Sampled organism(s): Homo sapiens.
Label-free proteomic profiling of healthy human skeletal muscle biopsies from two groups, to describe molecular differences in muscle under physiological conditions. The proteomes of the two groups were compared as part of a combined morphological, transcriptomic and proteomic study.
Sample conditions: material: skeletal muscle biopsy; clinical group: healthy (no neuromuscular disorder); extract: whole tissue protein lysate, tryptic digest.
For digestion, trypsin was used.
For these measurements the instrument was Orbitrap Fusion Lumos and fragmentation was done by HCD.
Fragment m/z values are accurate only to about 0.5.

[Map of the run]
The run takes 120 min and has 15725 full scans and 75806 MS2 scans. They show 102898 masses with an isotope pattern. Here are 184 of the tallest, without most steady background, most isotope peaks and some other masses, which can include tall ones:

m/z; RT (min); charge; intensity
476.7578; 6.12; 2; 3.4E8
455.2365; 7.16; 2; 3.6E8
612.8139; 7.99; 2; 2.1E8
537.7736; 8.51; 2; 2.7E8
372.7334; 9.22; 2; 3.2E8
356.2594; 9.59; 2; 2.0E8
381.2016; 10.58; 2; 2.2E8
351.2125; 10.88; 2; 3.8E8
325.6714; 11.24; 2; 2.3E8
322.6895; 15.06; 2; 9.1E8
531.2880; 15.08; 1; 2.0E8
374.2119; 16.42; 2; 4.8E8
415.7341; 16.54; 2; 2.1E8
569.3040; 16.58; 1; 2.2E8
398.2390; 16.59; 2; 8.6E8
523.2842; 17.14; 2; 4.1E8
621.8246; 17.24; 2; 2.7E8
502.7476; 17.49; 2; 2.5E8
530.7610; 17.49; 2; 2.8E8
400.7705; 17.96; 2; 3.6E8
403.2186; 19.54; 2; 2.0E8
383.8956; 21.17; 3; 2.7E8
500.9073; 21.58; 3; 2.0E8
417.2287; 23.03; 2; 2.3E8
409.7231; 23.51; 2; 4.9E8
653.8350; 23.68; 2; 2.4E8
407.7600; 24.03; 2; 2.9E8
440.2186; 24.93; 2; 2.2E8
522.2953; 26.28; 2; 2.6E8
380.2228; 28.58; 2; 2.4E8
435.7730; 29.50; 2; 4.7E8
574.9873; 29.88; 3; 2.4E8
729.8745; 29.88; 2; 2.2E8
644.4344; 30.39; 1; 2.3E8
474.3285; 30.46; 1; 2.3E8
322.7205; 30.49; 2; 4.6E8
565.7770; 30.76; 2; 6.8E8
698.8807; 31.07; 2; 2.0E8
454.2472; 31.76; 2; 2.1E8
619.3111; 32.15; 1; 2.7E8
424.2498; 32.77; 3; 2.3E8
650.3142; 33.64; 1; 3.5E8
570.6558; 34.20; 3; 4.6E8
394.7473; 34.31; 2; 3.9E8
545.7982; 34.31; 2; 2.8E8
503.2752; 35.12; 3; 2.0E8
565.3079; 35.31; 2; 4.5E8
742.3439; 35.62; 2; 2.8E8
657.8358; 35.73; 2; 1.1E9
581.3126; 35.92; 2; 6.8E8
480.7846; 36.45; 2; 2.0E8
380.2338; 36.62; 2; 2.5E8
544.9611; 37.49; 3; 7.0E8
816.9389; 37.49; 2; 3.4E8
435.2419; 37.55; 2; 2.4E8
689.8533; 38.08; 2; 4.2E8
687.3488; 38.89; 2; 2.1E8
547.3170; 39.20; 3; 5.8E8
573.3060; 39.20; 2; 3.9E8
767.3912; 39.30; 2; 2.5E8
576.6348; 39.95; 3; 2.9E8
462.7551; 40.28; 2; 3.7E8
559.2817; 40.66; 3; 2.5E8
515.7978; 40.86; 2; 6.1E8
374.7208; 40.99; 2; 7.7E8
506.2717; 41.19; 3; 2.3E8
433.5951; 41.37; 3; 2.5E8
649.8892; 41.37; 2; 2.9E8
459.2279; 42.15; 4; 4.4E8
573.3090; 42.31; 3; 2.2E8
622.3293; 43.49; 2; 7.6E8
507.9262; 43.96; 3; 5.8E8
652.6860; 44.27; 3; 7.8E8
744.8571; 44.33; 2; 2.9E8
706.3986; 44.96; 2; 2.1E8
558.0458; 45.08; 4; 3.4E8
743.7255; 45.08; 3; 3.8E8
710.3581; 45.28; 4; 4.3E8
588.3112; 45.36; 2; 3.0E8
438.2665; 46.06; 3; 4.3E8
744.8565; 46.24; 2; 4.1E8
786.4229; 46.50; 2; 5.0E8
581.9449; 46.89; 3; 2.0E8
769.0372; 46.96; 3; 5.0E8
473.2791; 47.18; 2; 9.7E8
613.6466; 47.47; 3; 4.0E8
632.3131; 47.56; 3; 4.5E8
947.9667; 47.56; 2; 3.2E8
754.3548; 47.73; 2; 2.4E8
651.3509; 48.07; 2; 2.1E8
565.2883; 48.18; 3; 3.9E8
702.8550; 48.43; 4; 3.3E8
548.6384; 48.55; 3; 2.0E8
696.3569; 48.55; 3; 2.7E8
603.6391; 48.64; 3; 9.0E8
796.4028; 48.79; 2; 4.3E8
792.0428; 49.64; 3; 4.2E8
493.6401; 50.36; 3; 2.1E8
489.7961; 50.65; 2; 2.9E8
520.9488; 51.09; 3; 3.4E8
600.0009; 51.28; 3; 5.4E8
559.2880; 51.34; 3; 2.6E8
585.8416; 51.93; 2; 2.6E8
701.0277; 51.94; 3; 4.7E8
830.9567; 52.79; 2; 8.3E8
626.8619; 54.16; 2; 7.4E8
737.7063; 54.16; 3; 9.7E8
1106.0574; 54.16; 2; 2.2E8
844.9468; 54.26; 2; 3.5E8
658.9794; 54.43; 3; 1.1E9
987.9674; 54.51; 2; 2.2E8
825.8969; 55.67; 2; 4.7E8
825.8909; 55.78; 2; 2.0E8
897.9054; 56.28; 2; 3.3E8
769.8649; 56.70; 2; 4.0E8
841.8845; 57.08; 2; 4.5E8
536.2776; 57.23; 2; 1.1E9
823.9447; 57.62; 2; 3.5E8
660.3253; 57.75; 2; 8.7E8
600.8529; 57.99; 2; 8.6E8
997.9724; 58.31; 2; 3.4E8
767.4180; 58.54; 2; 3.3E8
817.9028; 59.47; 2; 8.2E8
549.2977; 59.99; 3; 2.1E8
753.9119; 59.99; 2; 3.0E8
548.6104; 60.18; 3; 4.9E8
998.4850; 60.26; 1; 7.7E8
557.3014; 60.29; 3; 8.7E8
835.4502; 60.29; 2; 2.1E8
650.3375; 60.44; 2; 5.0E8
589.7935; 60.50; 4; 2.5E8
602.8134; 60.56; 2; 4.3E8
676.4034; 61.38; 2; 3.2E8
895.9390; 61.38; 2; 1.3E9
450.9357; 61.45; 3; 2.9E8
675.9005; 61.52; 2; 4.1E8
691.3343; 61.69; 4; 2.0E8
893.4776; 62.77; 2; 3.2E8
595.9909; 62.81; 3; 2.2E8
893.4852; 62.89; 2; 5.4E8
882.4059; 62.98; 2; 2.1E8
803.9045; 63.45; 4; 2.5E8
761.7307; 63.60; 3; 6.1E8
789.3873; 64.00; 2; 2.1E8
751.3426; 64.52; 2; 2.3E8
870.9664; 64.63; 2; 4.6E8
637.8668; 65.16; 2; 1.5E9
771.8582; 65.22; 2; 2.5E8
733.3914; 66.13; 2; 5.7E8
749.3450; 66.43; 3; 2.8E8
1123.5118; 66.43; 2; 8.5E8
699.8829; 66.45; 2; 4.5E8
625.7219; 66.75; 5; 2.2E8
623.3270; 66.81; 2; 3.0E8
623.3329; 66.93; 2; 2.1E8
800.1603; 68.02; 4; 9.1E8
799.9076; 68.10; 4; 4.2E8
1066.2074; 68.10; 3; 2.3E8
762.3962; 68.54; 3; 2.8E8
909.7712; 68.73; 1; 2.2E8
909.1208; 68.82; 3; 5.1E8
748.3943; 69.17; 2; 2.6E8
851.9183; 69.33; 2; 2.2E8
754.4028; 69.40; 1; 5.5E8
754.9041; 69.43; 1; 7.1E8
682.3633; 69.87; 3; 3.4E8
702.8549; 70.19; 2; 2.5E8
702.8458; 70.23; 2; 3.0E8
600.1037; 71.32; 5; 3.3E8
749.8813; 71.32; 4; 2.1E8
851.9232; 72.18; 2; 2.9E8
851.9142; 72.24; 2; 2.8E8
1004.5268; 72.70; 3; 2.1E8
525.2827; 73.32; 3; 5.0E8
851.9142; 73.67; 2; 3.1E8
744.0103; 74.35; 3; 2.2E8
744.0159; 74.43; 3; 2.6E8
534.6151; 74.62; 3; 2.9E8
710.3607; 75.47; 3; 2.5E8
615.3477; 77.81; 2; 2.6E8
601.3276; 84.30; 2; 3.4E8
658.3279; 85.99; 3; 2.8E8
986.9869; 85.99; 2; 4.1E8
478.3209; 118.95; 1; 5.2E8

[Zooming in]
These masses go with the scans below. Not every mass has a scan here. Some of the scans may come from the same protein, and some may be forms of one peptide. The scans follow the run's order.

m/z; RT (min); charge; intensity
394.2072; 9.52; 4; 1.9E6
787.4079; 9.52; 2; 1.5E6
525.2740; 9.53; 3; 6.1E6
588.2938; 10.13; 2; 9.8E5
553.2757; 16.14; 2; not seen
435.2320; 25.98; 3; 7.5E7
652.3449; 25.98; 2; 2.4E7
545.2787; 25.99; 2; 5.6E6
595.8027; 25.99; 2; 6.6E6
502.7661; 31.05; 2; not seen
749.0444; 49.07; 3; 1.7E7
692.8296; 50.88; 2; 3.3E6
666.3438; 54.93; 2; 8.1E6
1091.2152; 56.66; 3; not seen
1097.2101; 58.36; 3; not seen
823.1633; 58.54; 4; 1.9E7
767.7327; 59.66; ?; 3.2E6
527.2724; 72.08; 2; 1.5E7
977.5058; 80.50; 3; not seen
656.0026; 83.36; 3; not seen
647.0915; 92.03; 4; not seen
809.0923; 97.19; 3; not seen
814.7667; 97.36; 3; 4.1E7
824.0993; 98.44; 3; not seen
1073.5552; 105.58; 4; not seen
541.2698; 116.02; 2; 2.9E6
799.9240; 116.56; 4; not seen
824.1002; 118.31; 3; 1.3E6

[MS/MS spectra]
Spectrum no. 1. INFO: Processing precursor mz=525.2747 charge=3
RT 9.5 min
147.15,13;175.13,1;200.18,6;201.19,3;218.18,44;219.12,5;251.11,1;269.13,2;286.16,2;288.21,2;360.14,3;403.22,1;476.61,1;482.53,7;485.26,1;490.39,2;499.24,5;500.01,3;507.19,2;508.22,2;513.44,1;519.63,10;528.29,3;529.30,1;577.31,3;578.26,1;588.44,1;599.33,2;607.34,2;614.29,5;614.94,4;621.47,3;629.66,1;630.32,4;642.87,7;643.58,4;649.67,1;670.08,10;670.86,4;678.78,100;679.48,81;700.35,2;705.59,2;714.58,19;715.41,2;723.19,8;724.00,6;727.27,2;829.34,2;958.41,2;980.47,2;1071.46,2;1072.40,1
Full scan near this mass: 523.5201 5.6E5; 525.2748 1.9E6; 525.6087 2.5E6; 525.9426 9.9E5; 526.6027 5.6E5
Potential peptides:
* ERIEAQNRPFDAK (confidence 0.99)
Protein: Myosin-2 (MYH2, Q9UKX2)
Annotation: y1 (147.15), y2 (218.18), y5 (577.31), y12²⁺ (723.19), b4 (528.29), b5 (599.33), b8²⁺ (499.24), b10²⁺ (621.47), b11²⁺ (678.78), b12²⁺ (714.58), b2-NH3 (269.13), b11-H2O²⁺ (670.08), prec-H2O³⁺ (519.63), b4 isotope (529.30), y5 isotope (578.26)

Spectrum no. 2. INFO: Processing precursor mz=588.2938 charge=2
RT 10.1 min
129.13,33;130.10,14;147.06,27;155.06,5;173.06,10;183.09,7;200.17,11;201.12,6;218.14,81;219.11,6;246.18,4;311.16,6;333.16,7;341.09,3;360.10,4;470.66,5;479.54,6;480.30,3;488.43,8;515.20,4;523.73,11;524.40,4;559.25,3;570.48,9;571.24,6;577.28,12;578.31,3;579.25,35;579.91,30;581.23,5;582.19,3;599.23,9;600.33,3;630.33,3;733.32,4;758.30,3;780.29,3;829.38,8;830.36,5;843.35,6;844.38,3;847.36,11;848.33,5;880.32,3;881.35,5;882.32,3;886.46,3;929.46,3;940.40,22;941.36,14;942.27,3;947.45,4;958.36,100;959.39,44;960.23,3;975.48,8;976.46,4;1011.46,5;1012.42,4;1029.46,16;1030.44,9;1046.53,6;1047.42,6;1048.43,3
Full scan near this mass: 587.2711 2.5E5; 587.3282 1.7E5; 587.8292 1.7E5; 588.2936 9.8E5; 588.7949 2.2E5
Against scan 1, the neutral mass is about 398.23 Da lighter. Recurring here: scan 1's y1, y2 and y5. Shifted by that mass, divided by the ion's charge: scan 1's y12²⁺ to 523.73 (y9²⁺ here).
Potential peptides:
* EAQNRPFDAK (confidence 0.99)
Protein: Myosin-2 (MYH2, Q9UKX2)
Annotation: y1 (147.06), y2 (218.14), y3 (333.16), y5 (577.28), y6 (733.32), y7 (847.36), y8 (975.48), y8²⁺ (488.43), y9 (1046.53), y9²⁺ (523.73), b5 (599.23), b7 (843.35), b8 (958.36), b9 (1029.46), y1-H2O (129.13), y2-H2O (200.17), y5-H2O (559.25), y7-H2O (829.38), b2-H2O (183.09), b3-H2O (311.16), b5-H2O (581.23), b8-H2O (940.40), b9-H2O (1011.46), a2 (173.06), prec-H2O²⁺ (579.25), y5 isotope (578.31), b5 isotope (600.33), b7 isotope (844.38), y7 isotope (848.33), b8 isotope (959.39), y8 isotope (976.46), b9 isotope (1030.44)

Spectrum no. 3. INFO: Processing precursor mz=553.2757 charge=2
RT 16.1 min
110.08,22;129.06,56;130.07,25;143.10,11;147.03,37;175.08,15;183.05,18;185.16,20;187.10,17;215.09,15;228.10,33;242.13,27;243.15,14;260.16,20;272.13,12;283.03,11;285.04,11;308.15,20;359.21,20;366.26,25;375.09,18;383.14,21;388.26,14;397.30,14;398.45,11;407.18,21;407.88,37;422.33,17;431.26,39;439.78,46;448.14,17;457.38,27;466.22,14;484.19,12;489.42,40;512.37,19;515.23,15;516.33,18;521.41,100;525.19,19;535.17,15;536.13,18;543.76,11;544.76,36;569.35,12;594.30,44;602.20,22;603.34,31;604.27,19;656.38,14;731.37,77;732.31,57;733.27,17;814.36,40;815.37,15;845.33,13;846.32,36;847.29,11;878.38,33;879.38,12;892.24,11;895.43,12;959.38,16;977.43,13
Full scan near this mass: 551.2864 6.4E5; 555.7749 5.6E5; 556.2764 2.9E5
Potential peptides:
* GAVM(ox)HYGNLK (confidence 0.99)
Protein: Myosin-2 (MYH2, Q9UKX2)
Annotation: y1 (147.03), y2 (260.16), y4 (431.26), y5 (594.30), y6 (731.37), y6²⁺ (366.26), y7 (878.38), y7²⁺ (439.78), y8 (977.43), y8²⁺ (489.42), b2 (129.06), b3 (228.10), b4 (375.09), b8 (846.32), b9 (959.38), y2-H2O (242.13), a5 (484.19), Imm-H (110.08), b8 isotope (847.29), y7 isotope (879.38)

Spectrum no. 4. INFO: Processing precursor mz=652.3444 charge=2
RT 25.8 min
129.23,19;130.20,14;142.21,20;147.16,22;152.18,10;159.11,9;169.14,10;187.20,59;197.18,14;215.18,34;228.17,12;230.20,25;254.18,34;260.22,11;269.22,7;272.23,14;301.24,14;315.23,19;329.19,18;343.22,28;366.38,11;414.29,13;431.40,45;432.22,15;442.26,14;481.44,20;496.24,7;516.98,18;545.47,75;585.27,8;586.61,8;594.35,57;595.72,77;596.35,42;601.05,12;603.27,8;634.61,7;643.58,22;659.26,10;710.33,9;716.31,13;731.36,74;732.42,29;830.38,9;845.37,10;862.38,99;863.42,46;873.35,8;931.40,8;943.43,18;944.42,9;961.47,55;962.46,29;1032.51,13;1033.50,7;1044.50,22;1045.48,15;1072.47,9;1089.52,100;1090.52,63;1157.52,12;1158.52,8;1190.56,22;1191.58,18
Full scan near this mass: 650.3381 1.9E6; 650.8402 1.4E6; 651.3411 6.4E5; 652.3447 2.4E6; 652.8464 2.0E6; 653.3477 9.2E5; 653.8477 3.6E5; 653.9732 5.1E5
Against scan 3, the neutral mass is about 198.14 Da heavier. The peaks in common include scan 3's y1, y2, y4, y5, y6 and y6²⁺. Moved by the same mass: that scan's b8 to 1044.50 (b10 here), b9 to 1157.52 (b11 here).
Potential peptides:
* LTGAVMHYGNLK (confidence 0.99)
Protein: Myosin-2 (MYH2, Q9UKX2)
Annotation: y1 (147.16), y2 (260.22), y4 (431.40), y5 (594.35), y6 (731.36), y6²⁺ (366.38), y7 (862.38), y8 (961.47), y8²⁺ (481.44), y9 (1032.51), y9²⁺ (516.98), y10 (1089.52), y10²⁺ (545.47), y11 (1190.56), y11²⁺ (595.72), b2 (215.18), b3 (272.23), b4 (343.22), b5 (442.26), b7 (710.33), b8 (873.35), b10 (1044.50), b11 (1157.52), y7-NH3 (845.37), b2-H2O (197.18), b3-H2O (254.18), a2 (187.20), a4 (315.23), a5 or y4-NH3 (414.29), prec-H2O²⁺ (643.58), y4 isotope (432.22), y6 isotope (732.42), y7 isotope (863.42), y8 isotope (962.46), y9 isotope (1033.50), b10 isotope (1045.48), y10 isotope (1090.52), b11 isotope (1158.52), y11 isotope (1191.58)

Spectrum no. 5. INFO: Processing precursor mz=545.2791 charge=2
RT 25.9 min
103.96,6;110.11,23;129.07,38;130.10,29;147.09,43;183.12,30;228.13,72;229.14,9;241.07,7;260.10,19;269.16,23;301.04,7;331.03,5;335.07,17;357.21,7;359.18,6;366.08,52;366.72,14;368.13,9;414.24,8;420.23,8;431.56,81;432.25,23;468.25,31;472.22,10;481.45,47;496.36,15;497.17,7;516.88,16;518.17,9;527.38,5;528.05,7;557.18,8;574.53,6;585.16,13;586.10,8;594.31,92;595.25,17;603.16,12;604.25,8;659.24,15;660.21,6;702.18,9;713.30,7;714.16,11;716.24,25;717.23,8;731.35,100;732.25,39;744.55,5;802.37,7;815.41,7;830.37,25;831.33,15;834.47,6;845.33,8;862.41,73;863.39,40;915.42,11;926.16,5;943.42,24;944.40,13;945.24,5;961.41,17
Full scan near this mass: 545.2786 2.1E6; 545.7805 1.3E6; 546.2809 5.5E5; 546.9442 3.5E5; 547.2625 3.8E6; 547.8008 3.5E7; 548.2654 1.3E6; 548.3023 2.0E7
Relative to scan 3, this peptide measures about 15.99 Da lighter. Recurring here: that scan's b2, b3, y1, y2, y5, y6 and y6²⁺. Moved by the same mass, divided by the ion's charge: scan 3's b4 to 359.18, b8 to 830.37, b9 to 943.42, y7 to 862.41, y7²⁺ to 431.56.
Potential peptides:
* GAVMHYGNLK (confidence 0.99)
Protein: Myosin-2 (MYH2, Q9UKX2)
Annotation: y1 (147.09), y2 (260.10), y5 (594.31), y6 (731.35), y6²⁺ (366.08), y7 (862.41), y7²⁺ (431.56), y8 (961.41), y8²⁺ (481.45), y9²⁺ (516.88), b2 (129.07), b3 (228.13), b4 (359.18), b5 (496.36), b6 (659.24), b7 (716.24), b8 (830.37), b9 (943.42), y3-NH3 (357.21), y4-NH3 (414.24), y6-H2O (713.30), y7-NH3 (845.33), a8 (802.37), a9 (915.42), Imm-M (103.96), Imm-H (110.11), b5 isotope (497.17), y5 isotope (595.25), b6 isotope (660.21), b7 isotope (717.23), y6 isotope (732.25), b8 isotope (831.33), y7 isotope (863.39), b9 isotope (944.40)

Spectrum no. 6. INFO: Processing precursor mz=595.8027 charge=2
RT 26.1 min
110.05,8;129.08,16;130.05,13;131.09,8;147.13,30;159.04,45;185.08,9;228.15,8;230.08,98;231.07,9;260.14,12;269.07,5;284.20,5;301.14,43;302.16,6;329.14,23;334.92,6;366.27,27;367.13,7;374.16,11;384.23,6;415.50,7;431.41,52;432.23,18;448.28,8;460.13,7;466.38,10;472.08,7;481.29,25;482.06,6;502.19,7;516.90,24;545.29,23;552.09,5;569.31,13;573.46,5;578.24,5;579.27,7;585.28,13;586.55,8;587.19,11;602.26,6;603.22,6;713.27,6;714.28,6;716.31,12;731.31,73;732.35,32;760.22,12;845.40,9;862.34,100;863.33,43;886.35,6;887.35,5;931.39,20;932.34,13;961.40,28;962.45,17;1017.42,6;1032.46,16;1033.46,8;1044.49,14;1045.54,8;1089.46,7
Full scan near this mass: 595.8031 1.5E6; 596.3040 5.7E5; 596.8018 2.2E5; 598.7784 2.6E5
Compared with scan 5, this peptide measures about 101.05 Da heavier. The two peak together, so the shorter may have broken off the longer in the ion source. The peaks in common include scan 5's y1, y2, y6, y6²⁺, y7, y8, y8²⁺ and y9²⁺. Shifted by that mass: scan 5's b2 to 230.08 (b3 here), b3 to 329.14 (b4 here), b4 to 460.13 (b5 here), b6 to 760.22 (b7 here), b8 to 931.39 (b9 here).
Potential peptides:
* TGAVMHYGNLK (confidence 0.99)
Protein: Myosin-2 (MYH2, Q9UKX2)
Annotation: y1 (147.13), y2 (260.14), y3 (374.16), y6 (731.31), y6²⁺ (366.27), y7 (862.34), y8 (961.40), y8²⁺ (481.29), y9 (1032.46), y9²⁺ (516.90), y10 (1089.46), y10²⁺ (545.29), b2 (159.04), b3 (230.08), b4 (329.14), b5 (460.13), b7 (760.22), b9 (931.39), b9²⁺ (466.38), b10 (1044.49), y1-H2O (129.08), y7-NH3 (845.40), b6-H2O (579.27), a4 (301.14), y4 or y7²⁺ (431.41), Imm-H (110.05), y6 isotope (732.35), y7 isotope (863.33), b9 isotope (932.34), y8 isotope (962.45), y9 isotope (1033.46), b10 isotope (1045.54)

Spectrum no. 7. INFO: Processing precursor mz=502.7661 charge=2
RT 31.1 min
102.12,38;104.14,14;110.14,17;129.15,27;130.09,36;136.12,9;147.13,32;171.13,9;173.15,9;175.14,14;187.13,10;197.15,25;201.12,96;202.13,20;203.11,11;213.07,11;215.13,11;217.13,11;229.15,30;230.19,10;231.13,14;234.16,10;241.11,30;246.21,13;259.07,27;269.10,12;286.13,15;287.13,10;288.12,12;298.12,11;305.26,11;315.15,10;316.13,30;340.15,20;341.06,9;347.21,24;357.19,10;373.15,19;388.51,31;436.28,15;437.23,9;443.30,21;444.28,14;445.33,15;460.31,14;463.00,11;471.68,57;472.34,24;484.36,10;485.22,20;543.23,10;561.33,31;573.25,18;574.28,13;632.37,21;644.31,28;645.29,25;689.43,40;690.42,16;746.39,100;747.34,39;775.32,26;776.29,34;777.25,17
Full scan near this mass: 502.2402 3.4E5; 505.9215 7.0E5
Potential peptides:
* (fo)-TEGGATLTVK (confidence 0.90)
Protein: Myosin-2 (MYH2, Q9UKX2)
Annotation: y1 (147.13), y2 (246.21), y3 (347.21), y4 (460.31), y5 (561.33), y6 (632.37), y7 (689.43), y8 (746.39), b1 (130.09), b2 (259.07), b3 (316.13), b4 (373.15), y2-NH3 (229.15), y4-NH3 (443.30), b2-H2O (241.11), b3-H2O (298.12), a1 (102.12), a2 (231.13), a3 (288.12), y7 isotope (690.42), y8 isotope (747.34)

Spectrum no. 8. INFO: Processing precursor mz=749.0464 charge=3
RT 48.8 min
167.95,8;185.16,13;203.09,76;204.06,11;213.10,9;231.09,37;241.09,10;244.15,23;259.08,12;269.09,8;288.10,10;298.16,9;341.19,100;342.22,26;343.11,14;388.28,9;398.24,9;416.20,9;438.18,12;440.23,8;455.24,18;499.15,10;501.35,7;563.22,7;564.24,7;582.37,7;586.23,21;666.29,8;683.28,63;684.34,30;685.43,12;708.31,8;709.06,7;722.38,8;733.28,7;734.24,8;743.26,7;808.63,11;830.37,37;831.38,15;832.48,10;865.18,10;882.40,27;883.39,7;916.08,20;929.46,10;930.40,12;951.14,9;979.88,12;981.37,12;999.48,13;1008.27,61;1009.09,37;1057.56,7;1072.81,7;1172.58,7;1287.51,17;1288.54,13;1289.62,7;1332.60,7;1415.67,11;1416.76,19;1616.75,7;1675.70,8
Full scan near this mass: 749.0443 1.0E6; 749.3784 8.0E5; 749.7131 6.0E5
Potential peptides:
* TEGGATLTVKDDQVFPMNPPK (confidence 0.99)
Protein: Myosin-2 (MYH2, Q9UKX2)
Annotation: y2 (244.15), y3 (341.19), y4 (455.24), y5 (586.23), y6 (683.28), y8 (929.46), y9 (1057.56), y10 (1172.58), y11 (1287.51), y14²⁺ (808.63), y15²⁺ (865.18), y17²⁺ (951.14), y18²⁺ (979.88), y19²⁺ (1008.27), y20²⁺ (1072.81), b2 (231.09), b3 (288.10), b5 (416.20), b6²⁺ (259.08), y4-NH3 (438.18), y6-NH3 (666.29), b2-H2O (213.10), b6-H2O (499.15), a2 (203.09), y7 or b9 (830.37), y19-NH3²⁺ or y19-H2O²⁺ (999.48), y12 or b14 (1415.67), prec-H2O³⁺ (743.26), y6 isotope (684.34), y11 isotope (1288.54)

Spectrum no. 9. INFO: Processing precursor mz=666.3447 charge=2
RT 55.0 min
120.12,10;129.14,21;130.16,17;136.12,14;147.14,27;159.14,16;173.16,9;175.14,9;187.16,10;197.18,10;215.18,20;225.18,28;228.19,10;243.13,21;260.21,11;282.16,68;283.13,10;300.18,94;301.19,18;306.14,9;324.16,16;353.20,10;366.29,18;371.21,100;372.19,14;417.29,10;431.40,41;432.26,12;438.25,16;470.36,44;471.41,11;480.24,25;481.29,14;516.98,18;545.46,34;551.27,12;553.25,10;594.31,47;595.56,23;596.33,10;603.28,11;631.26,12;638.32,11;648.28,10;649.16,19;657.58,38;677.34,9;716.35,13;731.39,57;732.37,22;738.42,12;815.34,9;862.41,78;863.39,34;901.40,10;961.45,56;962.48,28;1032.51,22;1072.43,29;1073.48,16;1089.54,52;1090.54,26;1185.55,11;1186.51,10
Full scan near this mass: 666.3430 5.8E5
Against scan 4, this peptide measures about 28.00 Da heavier. Recurring here: that scan's y6, y6²⁺, y7, y8, y9, y9²⁺, y10 and y10²⁺. Moved by the same mass: scan 4's b2 to 243.13, b3 to 300.18, b4 to 371.21, b5 to 470.36, b7 to 738.42.
Potential peptides:
* (fo)-LTGAVMHYGNLK (confidence 0.90)
Protein: Myosin-2 (MYH2, Q9UKX2)
Annotation: y1 (147.14), y2 (260.21), y4 (431.40), y5 (594.31), y6 (731.39), y6²⁺ (366.29), y7 (862.41), y8 (961.45), y9 (1032.51), y9²⁺ (516.98), y10 (1089.54), y10²⁺ (545.46), b2 (243.13), b3 (300.18), b4 (371.21), b5 (470.36), b7 (738.42), b8 (901.40), b10 (1072.43), b11 (1185.55), y1-H2O (129.14), b2-H2O (225.18), b3-H2O (282.16), b4-H2O (353.20), a2 (215.18), prec-H2O²⁺ (657.58), Imm-Y (136.12), b4 isotope (372.19), y4 isotope (432.26), b5 isotope (471.41), y6 isotope (732.37), y7 isotope (863.39), y8 isotope (962.48), b10 isotope (1073.48), y10 isotope (1090.54), b11 isotope (1186.51)

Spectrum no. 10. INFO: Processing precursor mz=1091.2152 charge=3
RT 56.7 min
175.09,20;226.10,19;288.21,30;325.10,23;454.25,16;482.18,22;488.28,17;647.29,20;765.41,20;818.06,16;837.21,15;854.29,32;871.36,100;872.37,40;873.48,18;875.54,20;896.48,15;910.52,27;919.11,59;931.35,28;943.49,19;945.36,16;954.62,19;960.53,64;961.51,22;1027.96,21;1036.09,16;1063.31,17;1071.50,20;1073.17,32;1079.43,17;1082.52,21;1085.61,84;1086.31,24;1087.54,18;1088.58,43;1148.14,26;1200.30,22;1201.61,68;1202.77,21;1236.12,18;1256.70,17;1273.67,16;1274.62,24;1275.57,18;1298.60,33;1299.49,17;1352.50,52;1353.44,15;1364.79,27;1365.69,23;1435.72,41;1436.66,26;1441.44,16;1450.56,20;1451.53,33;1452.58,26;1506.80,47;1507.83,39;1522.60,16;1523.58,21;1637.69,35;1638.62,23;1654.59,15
Potential peptides:
* QREEQAEPD(-h2o)GTEVADKAAYLQSLNSADLLK (confidence 0.35)
* QREEQAEPDGTEVAD(-h2o)KAAYLQSLNSADLLK (confidence 0.20)
* QREEQAEPDGT(-h2o)EVADKAAYLQSLNSADLLK (confidence 0.15)
* QREEQAEPDGTE(-h2o)VADKAAYLQSLNSADLLK (confidence 0.15)
The peaks do not settle the modification site.
Protein: Myosin-2 (MYH2, Q9UKX2) (or a close relative)
Annotation, assuming the first: y4 (488.28), y8 (873.48), y9 (960.53), y10 (1088.58), y11 (1201.61), y12 (1364.79), y13 (1435.72), y14 (1506.80), y15²⁺ (818.06), y16²⁺ (875.54), b7 (871.36), b12 (1352.50), b13 (1451.53), b14 (1522.60), b15 (1637.69), b17²⁺ (919.11), b18²⁺ (954.62), b19²⁺ (1036.09), b22²⁺ (1200.30), b27²⁺ (1450.56), y9-NH3 (943.49), y10-NH3 (1071.50), b23²⁺ or y24-H2O²⁺ (1256.70), b7 isotope (872.37), y9 isotope (961.51), y11 isotope (1202.77), b12 isotope (1353.44), y12 isotope (1365.69), y13 isotope (1436.66), b13 isotope (1452.58), y14 isotope (1507.83), b15 isotope (1638.62)

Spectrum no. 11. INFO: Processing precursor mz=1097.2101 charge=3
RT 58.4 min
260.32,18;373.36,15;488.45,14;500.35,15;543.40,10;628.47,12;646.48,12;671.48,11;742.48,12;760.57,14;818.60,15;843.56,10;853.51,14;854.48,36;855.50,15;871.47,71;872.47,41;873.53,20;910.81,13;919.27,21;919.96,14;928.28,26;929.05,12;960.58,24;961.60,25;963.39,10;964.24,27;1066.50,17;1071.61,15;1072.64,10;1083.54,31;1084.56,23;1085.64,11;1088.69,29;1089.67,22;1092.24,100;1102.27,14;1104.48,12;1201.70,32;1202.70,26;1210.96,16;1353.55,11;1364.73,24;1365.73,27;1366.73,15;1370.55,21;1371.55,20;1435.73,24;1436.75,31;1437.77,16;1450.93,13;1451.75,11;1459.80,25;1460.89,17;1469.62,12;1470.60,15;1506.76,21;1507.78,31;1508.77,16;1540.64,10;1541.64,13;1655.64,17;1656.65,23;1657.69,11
Potential peptides:
* QREEQAEPDGTEVADKAAYLQSLNSADLLK (confidence 0.99)
Protein: Myosin-2 (MYH2, Q9UKX2) (or a close relative)
Annotation: y2 (260.32), y3 (373.36), y4 (488.45), y6 (646.48), y7 (760.57), y10 (1088.69), y11 (1201.70), y12 (1364.73), y13 (1435.73), y14 (1506.76), y21²⁺ (1104.48), b4 (543.40), b5 (671.48), b7 (871.47), b9 (1083.54), b12 (1370.55), b13 (1469.62), b14 (1540.64), b15 (1655.64), b17²⁺ (928.28), b18²⁺ (963.39), y6-H2O (628.47), y10-NH3 (1071.61), b7-NH3 (854.48), b12-NH3 (1353.55), b6 or y7-H2O (742.48), y9 or y18²⁺ (960.58), b9-NH3 or y20-H2O²⁺ (1066.50), b7-NH3 isotope (855.50), b7 isotope (872.47), y10-NH3 isotope (1072.64), b9 isotope (1084.56), y10 isotope (1089.67), y11 isotope (1202.70), b12 isotope (1371.55)

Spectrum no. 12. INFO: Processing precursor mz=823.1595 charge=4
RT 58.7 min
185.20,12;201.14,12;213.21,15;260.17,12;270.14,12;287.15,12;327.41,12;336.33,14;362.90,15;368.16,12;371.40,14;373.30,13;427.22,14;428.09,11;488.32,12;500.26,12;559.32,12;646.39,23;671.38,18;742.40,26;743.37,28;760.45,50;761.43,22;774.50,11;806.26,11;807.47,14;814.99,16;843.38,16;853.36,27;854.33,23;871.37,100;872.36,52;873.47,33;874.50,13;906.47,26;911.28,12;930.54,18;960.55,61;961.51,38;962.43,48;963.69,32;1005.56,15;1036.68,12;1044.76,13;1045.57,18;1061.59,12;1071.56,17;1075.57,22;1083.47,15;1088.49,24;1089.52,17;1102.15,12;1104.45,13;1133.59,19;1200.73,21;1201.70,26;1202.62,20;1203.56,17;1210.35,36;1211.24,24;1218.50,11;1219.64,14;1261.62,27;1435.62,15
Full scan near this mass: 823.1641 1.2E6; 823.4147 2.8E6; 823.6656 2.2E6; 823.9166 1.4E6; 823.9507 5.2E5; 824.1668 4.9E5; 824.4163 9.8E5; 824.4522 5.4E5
Same neutral mass as scan 11, in a different charge state and at about the same time. Recurring here: that scan's b18²⁺, y2, y3, y4, y6, y7, y10 and y11.
Potential peptides:
* QREEQAEPDGTEVADKAAYLQSLNSADLLK (confidence 0.99)
Protein: Myosin-2 (MYH2, Q9UKX2) (or a close relative)
Annotation: y2 (260.17), y3 (373.30), y4 (488.32), y5 (559.32), y6 (646.39), y7 (760.45), y8 (873.47), y9 (960.55), y10 (1088.49), y11 (1201.70), y20²⁺ (1075.57), y23²⁺ (1210.35), b5 (671.38), b5²⁺ (336.33), b6 (742.40), b7 (871.37), b9 (1083.47), b18²⁺ (963.69), y7-NH3 (743.37), y10-NH3 (1071.56), b7-H2O (853.36), a7 (843.38), y17²⁺ or b25³⁺ (911.28), y7 isotope (761.43), b7 isotope (872.36), y8 isotope (874.50), y9 isotope (961.51), y10 isotope (1089.52), y11 isotope (1202.62)

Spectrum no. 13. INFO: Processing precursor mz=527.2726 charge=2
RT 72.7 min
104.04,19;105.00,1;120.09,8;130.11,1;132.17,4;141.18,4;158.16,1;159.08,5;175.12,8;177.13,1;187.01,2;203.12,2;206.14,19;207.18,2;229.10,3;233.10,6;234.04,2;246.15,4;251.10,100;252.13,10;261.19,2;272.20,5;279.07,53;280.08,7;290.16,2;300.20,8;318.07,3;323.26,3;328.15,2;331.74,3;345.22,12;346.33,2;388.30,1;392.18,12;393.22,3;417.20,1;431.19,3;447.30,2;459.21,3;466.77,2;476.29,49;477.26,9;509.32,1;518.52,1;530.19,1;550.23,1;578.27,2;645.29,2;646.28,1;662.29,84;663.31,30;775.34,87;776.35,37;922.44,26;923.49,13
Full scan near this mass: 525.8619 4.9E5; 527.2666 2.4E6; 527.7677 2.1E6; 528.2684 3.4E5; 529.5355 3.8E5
Potential peptides:
* MFLWMVAR (confidence 0.99)
Protein: Myosin-2 (MYH2, Q9UKX2)
Annotation: y1 (175.12), y2 (246.15), y3 (345.22), y4 (476.29), y5 (662.29), y5²⁺ (331.74), y6 (775.34), y7 (922.44), b2 (279.07), b3 (392.18), b4 (578.27), y2-NH3 (229.10), y3-NH3 (328.15), y4-NH3 (459.21), b2-H2O (261.19), a2 (251.10), Imm-F (120.09), Imm-W (159.08), b3 isotope (393.22), y4 isotope (477.26), y5 isotope (663.31), y6 isotope (776.35), y7 isotope (923.49)

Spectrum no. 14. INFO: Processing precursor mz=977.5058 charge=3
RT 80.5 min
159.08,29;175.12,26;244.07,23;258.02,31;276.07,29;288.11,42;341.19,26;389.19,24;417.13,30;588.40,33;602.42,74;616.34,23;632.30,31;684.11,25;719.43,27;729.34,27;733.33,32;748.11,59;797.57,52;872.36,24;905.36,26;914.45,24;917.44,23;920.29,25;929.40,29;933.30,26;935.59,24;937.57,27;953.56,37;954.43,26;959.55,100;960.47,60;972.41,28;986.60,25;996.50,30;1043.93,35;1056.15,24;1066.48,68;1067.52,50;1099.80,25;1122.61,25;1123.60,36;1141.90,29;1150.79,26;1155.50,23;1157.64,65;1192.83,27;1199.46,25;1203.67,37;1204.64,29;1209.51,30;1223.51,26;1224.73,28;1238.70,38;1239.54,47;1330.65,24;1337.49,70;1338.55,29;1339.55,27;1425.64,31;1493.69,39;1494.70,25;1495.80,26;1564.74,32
Potential peptides:
* GK(fo)AEAHFALIHYAGVVDYNITGWLEK (confidence 0.25)
Protein: Myosin-2 (MYH2, Q9UKX2), if the peptide is right
Annotation: y2 (276.07), y3 (389.19), y4²⁺ (288.11), y5 (632.30), y6 (733.33), y8 (960.47), y9 (1123.60), y10 (1238.70), y11 (1337.49), y13 (1493.69), y14 (1564.74), y16²⁺ (933.30), y20²⁺ (1155.50), y21²⁺ (1223.51), b9 (953.56), b10 (1066.48), b11 (1203.67), b11²⁺ (602.42), b12²⁺ (684.11), b13²⁺ (719.43), b14²⁺ (748.11), b15²⁺ (797.57), b20²⁺ (1099.80), Imm-W (159.08), b9 isotope (954.43), b10 isotope (1067.52), b11 isotope (1204.64), y11 isotope (1338.55)

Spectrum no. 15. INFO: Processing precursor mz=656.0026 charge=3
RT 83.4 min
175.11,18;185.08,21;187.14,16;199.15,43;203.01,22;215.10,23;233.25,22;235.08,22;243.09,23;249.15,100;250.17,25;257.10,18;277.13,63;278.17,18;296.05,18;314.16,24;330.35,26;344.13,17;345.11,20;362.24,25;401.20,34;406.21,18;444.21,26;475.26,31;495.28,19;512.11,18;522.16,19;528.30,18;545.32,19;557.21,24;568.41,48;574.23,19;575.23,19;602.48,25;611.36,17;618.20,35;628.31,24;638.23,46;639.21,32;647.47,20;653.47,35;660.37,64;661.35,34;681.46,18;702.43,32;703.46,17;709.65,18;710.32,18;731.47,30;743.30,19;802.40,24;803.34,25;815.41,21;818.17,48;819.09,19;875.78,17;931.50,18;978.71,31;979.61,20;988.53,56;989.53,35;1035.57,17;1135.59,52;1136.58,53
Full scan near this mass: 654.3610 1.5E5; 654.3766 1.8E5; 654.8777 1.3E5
Potential peptides:
* (ac)-SSDSELAVFGEAAPFLRK (confidence 0.99)
Protein: Myosin-2 (MYH2, Q9UKX2)
Annotation: y5 (660.37), y6 (731.47), y7 (802.40), y8 (931.50), y9 (988.53), y9²⁺ (495.28), y10 (1135.59), y10²⁺ (568.41), y12²⁺ (653.47), y15²⁺ (818.17), y16²⁺ (875.78), b10 (1035.57), b14²⁺ (702.43), y4-H2O (545.32), b3-H2O (314.16), a8 (803.34), b12²⁺ or y11²⁺ (618.20), y9 isotope (989.53)

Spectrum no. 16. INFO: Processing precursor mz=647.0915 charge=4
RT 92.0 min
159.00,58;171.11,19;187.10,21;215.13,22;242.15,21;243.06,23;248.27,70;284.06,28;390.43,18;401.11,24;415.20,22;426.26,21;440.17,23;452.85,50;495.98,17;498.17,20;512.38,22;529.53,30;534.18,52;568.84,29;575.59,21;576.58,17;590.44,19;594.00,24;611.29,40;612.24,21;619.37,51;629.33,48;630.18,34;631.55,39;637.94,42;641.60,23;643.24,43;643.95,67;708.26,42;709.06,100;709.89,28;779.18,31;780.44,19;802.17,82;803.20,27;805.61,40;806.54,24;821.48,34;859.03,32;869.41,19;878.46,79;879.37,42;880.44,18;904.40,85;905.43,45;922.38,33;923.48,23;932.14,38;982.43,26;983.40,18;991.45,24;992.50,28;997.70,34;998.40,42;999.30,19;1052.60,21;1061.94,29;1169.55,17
Potential peptides:
* AVYEKMFLWMVARINQQLDTK selected as M+1 (confidence 0.90)
* AVYEKMFLWMVARIN(deam)QQLDTK (confidence 0.05)
A deamidated peptide is hard to tell from a heavier isotope of the unmodified one.
Protein: Myosin-2 (MYH2, Q9UKX2)
Annotation, assuming the first: y2 (248.27), y10²⁺ (594.00), y11²⁺ (643.24), y12²⁺ (709.06), y13²⁺ (802.17), y15²⁺ (932.14), y16²⁺ (997.70), y17²⁺ (1061.94), y17³⁺ (708.26), y19³⁺ (805.61), b2 (171.11), b7 (869.41), b8 (982.43), b16²⁺ (991.45), y17-H2O²⁺ (1052.60), b19²⁺ or y10-NH3 (1169.55), Imm-W (159.00), b8 isotope (983.40)

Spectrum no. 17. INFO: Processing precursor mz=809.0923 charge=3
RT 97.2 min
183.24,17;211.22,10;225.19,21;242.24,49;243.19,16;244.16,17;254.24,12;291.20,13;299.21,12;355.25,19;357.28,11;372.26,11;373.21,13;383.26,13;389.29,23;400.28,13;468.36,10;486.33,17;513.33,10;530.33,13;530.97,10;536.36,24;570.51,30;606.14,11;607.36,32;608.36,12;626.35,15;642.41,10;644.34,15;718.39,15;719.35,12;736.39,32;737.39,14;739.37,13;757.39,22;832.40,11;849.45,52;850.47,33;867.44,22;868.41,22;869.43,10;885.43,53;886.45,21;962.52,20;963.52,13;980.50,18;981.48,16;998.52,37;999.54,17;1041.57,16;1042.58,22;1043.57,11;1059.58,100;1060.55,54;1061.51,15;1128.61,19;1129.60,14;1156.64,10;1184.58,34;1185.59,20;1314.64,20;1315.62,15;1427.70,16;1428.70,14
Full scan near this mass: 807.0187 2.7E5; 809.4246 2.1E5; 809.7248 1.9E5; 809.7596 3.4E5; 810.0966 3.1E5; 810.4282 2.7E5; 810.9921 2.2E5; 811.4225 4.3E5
Potential peptides:
* IQGTLEDQIISAN(-nh3)PLLEAFGNAK (confidence 0.75)
Protein: Myosin-2 (MYH2, Q9UKX2), if the peptide is right
Annotation: y4 (389.29), y5 (536.36), y6 (607.36), y7 (736.39), y8 (849.45), y9 (962.52), y10 (1059.58), y10²⁺ (530.33), y13 (1314.64), y14 (1427.70), b2 (242.24), b3 (299.21), b4 (400.28), b5 (513.33), b6 (642.41), b7 (757.39), b8 (885.43), b9 (998.52), y7-H2O (718.39), y8-NH3 (832.40), y10-H2O (1041.57), y10-NH3 (1042.58), b2-NH3 (225.19), b4-NH3 (383.26), b7-H2O (739.37), b8-H2O (867.44), b8-NH3 (868.41), b9-H2O (980.50), b12-H2O²⁺ (626.35), a4 or y4-NH3 (372.26), y11 or y22²⁺ (1156.64), y6 isotope (608.36), y7 isotope (737.39), y8 isotope (850.47), b8-NH3 isotope (869.43), b8 isotope (886.45), y9 isotope (963.52), b9 isotope (999.54), y10-NH3 isotope (1043.57), y10 isotope (1060.55), y13 isotope (1315.62), y14 isotope (1428.70)

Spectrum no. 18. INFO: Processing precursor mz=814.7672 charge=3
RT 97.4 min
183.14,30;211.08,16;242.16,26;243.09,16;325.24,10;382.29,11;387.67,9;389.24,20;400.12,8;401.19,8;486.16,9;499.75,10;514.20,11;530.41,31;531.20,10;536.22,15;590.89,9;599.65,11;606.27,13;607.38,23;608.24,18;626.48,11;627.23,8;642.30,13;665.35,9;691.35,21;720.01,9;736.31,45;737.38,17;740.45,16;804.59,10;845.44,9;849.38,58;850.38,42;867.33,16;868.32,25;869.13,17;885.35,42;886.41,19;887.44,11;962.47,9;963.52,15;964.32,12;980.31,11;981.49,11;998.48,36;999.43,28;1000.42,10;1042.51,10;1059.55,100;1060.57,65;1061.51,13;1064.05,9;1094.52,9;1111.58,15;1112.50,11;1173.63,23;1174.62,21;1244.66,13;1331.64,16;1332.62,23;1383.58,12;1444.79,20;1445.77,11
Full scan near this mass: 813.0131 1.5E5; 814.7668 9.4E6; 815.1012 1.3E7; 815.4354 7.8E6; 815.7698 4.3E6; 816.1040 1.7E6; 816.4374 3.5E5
Potential peptides:
* IQGTLEDQIISANPLLEAFGNAK (confidence 0.99)
Protein: Myosin-2 (MYH2, Q9UKX2)
Annotation: y4 (389.24), y5 (536.22), y6 (607.38), y7 (736.31), y8 (849.38), y9 (962.47), y10 (1059.55), y10²⁺ (530.41), y11 (1173.63), y12 (1244.66), y13 (1331.64), y14 (1444.79), b2 (242.16), b4 (400.12), b6 (642.30), b8 (885.35), b9 (998.48), b10 (1111.58), b11²⁺ (599.65), b13 (1383.58), y10-NH3 (1042.51), b8-H2O (867.33), b10-NH3 (1094.52), b11-H2O²⁺ (590.89), b12-H2O²⁺ (626.48), y7 isotope (737.38), b8 isotope (886.41), b9 isotope (999.43), y10 isotope (1060.57), b10 isotope (1112.50), y11 isotope (1174.62), y14 isotope (1445.77)

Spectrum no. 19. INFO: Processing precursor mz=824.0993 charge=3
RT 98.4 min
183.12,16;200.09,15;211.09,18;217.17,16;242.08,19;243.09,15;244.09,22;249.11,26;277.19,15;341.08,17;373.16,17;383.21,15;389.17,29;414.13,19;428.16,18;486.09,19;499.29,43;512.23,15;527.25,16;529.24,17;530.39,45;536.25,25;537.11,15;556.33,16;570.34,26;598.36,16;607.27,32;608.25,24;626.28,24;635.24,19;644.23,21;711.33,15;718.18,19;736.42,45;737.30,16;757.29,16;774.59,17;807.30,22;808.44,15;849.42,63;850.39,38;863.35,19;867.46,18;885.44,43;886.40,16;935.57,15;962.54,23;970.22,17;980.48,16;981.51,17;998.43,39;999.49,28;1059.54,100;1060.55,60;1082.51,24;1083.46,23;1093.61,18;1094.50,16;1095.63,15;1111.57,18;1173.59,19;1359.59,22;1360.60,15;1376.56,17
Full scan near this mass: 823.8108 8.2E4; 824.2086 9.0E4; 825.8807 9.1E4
Relative to scan 18, the neutral mass is about 28.00 Da heavier. Recurring here: scan 18's y5, y6, y7, y8, y9, y10, y10²⁺ and y11. Moved by the same mass: that scan's y13 to 1359.59.
Potential peptides:
* IQGTLEDQIIS(fo)ANPLLEAFGNAK (confidence 0.85)
Protein: Myosin-2 (MYH2, Q9UKX2)
Annotation: y4 (389.17), y5 (536.25), y6 (607.27), y7 (736.42), y8 (849.42), y9 (962.54), y10 (1059.54), y10²⁺ (530.39), y11 (1173.59), y13 (1359.59), b2 (242.08), b7 (757.29), b8 (885.44), b9 (998.43), b10 (1111.57), y2-H2O (200.09), b4-NH3 (383.21), b9-H2O (980.48), b10-H2O (1093.61), y7 isotope (737.30), y8 isotope (850.39), b8 isotope (886.40), b9 isotope (999.49), y10 isotope (1060.55), y13 isotope (1360.60)

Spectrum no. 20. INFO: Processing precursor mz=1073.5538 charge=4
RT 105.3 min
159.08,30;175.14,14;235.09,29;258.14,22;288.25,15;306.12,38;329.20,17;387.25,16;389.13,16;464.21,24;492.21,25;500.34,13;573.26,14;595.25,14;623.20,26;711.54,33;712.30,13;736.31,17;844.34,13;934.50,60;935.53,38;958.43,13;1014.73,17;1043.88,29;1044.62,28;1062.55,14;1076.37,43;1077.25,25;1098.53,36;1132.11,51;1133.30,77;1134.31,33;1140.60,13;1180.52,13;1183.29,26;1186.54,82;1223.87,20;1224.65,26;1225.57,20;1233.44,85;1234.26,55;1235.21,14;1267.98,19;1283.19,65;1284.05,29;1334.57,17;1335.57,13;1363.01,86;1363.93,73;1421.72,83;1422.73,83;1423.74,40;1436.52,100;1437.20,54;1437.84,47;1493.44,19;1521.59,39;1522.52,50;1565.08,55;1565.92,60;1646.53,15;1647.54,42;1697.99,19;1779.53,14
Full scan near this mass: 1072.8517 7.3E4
Potential peptides:
* YAAWMIYTYSGLFC(cam)VTVNPYK(me3)WLPVYKPEVVTAYR (confidence 0.80)
Protein: Myosin-2 (MYH2, Q9UKX2), if the peptide is right
Annotation: y1 (175.14), y8 (934.50), y9 (1062.55), y12 (1421.72), y12²⁺ (711.54), y17²⁺ (1076.37), y18²⁺ (1133.30), y20²⁺ (1233.44), y21²⁺ (1283.19), y22²⁺ (1363.01), y23²⁺ (1436.52), y25²⁺ (1521.59), y26²⁺ (1565.08), y26³⁺ (1043.88), y27²⁺ (1646.53), y30³⁺ (1223.87), b2 (235.09), b3 (306.12), b4 (492.21), b5 (623.20), b6 (736.31), y9-H2O (1044.62), b3-H2O (288.25), a4 (464.21), a5 (595.25), y20-NH3²⁺ or y20-H2O²⁺ (1224.65), Imm-W (159.08), y8 isotope (935.53), y12 isotope (1422.73)

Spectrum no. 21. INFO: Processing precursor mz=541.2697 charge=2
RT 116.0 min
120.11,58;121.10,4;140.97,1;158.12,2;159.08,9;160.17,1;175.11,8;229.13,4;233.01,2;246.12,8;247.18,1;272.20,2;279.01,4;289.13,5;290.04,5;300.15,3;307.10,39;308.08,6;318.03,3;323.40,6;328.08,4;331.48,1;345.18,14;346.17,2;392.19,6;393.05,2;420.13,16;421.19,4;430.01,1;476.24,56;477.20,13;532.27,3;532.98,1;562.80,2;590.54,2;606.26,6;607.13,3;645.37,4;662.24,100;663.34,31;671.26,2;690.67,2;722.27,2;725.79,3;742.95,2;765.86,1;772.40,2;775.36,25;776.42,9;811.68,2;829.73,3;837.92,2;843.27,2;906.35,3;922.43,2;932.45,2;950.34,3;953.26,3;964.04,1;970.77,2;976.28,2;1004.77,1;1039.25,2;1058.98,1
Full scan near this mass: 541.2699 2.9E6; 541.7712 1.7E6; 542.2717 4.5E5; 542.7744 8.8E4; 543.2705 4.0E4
Against scan 13, this peptide measures about 27.99 Da heavier. Recurring here: scan 13's y1, y2, y3, y4, y5, y6 and y7. Shifted by that mass: scan 13's b2 to 307.10, b3 to 420.13, b4 to 606.26.
Potential peptides:
* (fo)-MFLWMVAR (confidence 0.80)
Protein: Myosin-2 (MYH2, Q9UKX2), if the peptide is right
Annotation: y1 (175.11), y2 (246.12), y3 (345.18), y4 (476.24), y5 (662.24), y6 (775.36), y7 (922.43), b2 (307.10), b3 (420.13), b4 (606.26), y2-NH3 (229.13), y3-NH3 (328.08), y5-NH3 (645.37), b2-H2O (289.13), a2 (279.01), a3 (392.19), prec-H2O²⁺ (532.27), Imm-F (120.11), Imm-W (159.08), b3 isotope (421.19), y4 isotope (477.20), b4 isotope (607.13), y5 isotope (663.34), y6 isotope (776.42)

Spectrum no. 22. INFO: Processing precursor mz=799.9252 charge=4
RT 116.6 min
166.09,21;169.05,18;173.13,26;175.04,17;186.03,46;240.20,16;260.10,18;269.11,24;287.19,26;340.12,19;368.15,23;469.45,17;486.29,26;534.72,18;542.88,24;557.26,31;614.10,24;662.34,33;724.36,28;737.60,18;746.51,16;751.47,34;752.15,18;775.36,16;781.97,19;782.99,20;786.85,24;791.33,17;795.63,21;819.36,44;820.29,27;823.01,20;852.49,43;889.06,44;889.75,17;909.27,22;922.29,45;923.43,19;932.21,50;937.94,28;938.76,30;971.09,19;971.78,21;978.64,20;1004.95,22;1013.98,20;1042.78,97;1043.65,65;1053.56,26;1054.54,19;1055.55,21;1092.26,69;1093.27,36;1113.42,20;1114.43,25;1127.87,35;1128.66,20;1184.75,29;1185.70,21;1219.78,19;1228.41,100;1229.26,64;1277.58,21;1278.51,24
Against scan 13, this peptide measures about 2143.14 Da heavier. The peaks in common include that scan's y1, y5 and y6.
Potential peptides:
* GQTVEQVSNAVGALAKAVYEKMFLWMVAR (confidence 0.99)
Protein: Myosin-2 (MYH2, Q9UKX2)
Annotation: y1 (175.04), y3²⁺ (173.13), y5 (662.34), y6 (775.36), y8 (1053.56), y11²⁺ (737.60), y16²⁺ (978.64), y17²⁺ (1013.98), y18²⁺ (1042.78), y19²⁺ (1092.26), y20²⁺ (1127.87), y21²⁺ (1184.75), y22²⁺ (1228.41), y22³⁺ (819.36), y23²⁺ (1277.58), y23³⁺ (852.49), y25³⁺ (937.94), y26³⁺ (971.09), b2 (186.03), b3 (287.19), b11 (1113.42), b2-NH3 (169.05), b3-H2O (269.11), b4-H2O (368.15), b7-H2O (724.36), y15²⁺ or y7 (922.29), prec-H2O⁴⁺ (795.63), y8 isotope (1054.54)

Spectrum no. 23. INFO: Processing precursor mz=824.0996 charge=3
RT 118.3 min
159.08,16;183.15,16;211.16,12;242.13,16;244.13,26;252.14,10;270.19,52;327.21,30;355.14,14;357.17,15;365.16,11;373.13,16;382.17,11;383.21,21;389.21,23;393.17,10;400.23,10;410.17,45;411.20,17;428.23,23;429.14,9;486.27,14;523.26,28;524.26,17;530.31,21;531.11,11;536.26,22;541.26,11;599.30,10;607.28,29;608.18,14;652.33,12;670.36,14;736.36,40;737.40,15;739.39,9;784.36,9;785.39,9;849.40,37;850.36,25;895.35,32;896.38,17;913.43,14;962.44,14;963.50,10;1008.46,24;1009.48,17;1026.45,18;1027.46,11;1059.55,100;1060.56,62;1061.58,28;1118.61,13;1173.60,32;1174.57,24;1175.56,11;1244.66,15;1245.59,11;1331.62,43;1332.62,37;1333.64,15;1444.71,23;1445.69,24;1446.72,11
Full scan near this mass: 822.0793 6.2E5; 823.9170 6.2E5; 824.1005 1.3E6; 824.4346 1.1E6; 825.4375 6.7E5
The same precursor as scan 19, but 20 min later. A modification may sit on another residue here, which would move the fragments between the two sites. The peaks in common include that scan's y5, y6, y7, y8, y9, y10, y10²⁺ and y11.
Potential peptides:
* (fo)-IQGTLEDQIISANPLLEAFGNAK (confidence 0.75)
Protein: Myosin-2 (MYH2, Q9UKX2), if the peptide is right
Annotation: y4 (389.21), y5 (536.26), y6 (607.28), y7 (736.36), y8 (849.40), y9 (962.44), y10 (1059.55), y10²⁺ (530.31), y11 (1173.60), y12 (1244.66), y13 (1331.62), y14 (1444.71), b2 (270.19), b3 (327.21), b4 (428.23), b5 (541.26), b6 (670.36), b7 (785.39), b8 (913.43), b9 (1026.45), b2-H2O (252.14), b4-H2O (410.17), b5-H2O (523.26), b6-H2O (652.33), b8-H2O (895.35), b9-H2O (1008.46), a2 (242.13), a4 (400.23), b4 isotope (429.14), y6 isotope (608.18), y7 isotope (737.40), y8 isotope (850.36), y9 isotope (963.50), b9 isotope (1027.46), y10 isotope (1060.56), y11 isotope (1174.57), y12 isotope (1245.59), y13 isotope (1332.62), y14 isotope (1445.69)

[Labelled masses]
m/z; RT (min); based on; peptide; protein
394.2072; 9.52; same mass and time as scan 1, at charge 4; ERIEAQNRPFDAK; MYH2
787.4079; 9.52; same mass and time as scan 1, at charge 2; ERIEAQNRPFDAK; MYH2
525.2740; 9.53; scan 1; ERIEAQNRPFDAK; MYH2
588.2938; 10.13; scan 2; EAQNRPFDAK; MYH2
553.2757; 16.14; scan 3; GAVM(ox)HYGNLK; MYH2
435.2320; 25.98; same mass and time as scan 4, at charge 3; LTGAVMHYGNLK; MYH2
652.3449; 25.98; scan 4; LTGAVMHYGNLK; MYH2
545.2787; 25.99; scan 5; GAVMHYGNLK; MYH2
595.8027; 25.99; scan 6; TGAVMHYGNLK; MYH2
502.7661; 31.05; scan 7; (fo)-TEGGATLTVK; MYH2
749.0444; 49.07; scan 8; TEGGATLTVKDDQVFPMNPPK; MYH2
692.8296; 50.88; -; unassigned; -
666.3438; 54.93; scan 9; (fo)-LTGAVMHYGNLK; MYH2
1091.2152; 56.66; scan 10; QREEQAEPD(-h2o)GTEVADKAAYLQSLNSADLLK (site uncertain); MYH2 (or a close relative)
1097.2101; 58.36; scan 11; QREEQAEPDGTEVADKAAYLQSLNSADLLK; MYH2 (or a close relative)
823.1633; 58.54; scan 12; QREEQAEPDGTEVADKAAYLQSLNSADLLK; MYH2 (or a close relative)
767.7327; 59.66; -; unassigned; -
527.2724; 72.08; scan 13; MFLWMVAR; MYH2
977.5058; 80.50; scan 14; GK(fo)AEAHFALIHYAGVVDYNITGWLEK (only a guess); MYH2, if the peptide is right
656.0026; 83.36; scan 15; (ac)-SSDSELAVFGEAAPFLRK; MYH2
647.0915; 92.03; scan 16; AVYEKMFLWMVARINQQLDTK selected as M+1; MYH2
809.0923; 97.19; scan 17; IQGTLEDQIISAN(-nh3)PLLEAFGNAK (uncertain); MYH2, if the peptide is right
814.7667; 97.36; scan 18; IQGTLEDQIISANPLLEAFGNAK; MYH2
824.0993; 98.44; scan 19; IQGTLEDQIIS(fo)ANPLLEAFGNAK; MYH2
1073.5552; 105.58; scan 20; YAAWMIYTYSGLFC(cam)VTVNPYK(me3)WLPVYKPEVVTAYR (uncertain); MYH2, if the peptide is right
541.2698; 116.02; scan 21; (fo)-MFLWMVAR (uncertain); MYH2, if the peptide is right
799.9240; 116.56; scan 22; GQTVEQVSNAVGALAKAVYEKMFLWMVAR; MYH2
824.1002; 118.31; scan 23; (fo)-IQGTLEDQIISANPLLEAFGNAK (uncertain); MYH2, if the peptide is right

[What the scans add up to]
- Scans 1, 2, 3, 4, 5, 6, 7, 8, 9, 10, 11, 12, 13, 15, 16, 18, 19 and 22: 13 peptides of Myosin-2 (MYH2, Q9UKX2). These scans cover residues 2-19, 23-35, 64-84, 215-237, 355-366, 371-400 and 417-453 of its 1941 residues. 1 of the peptides could also come from a close relative. Scans 14, 17, 20, 21 and 23 may belong here too.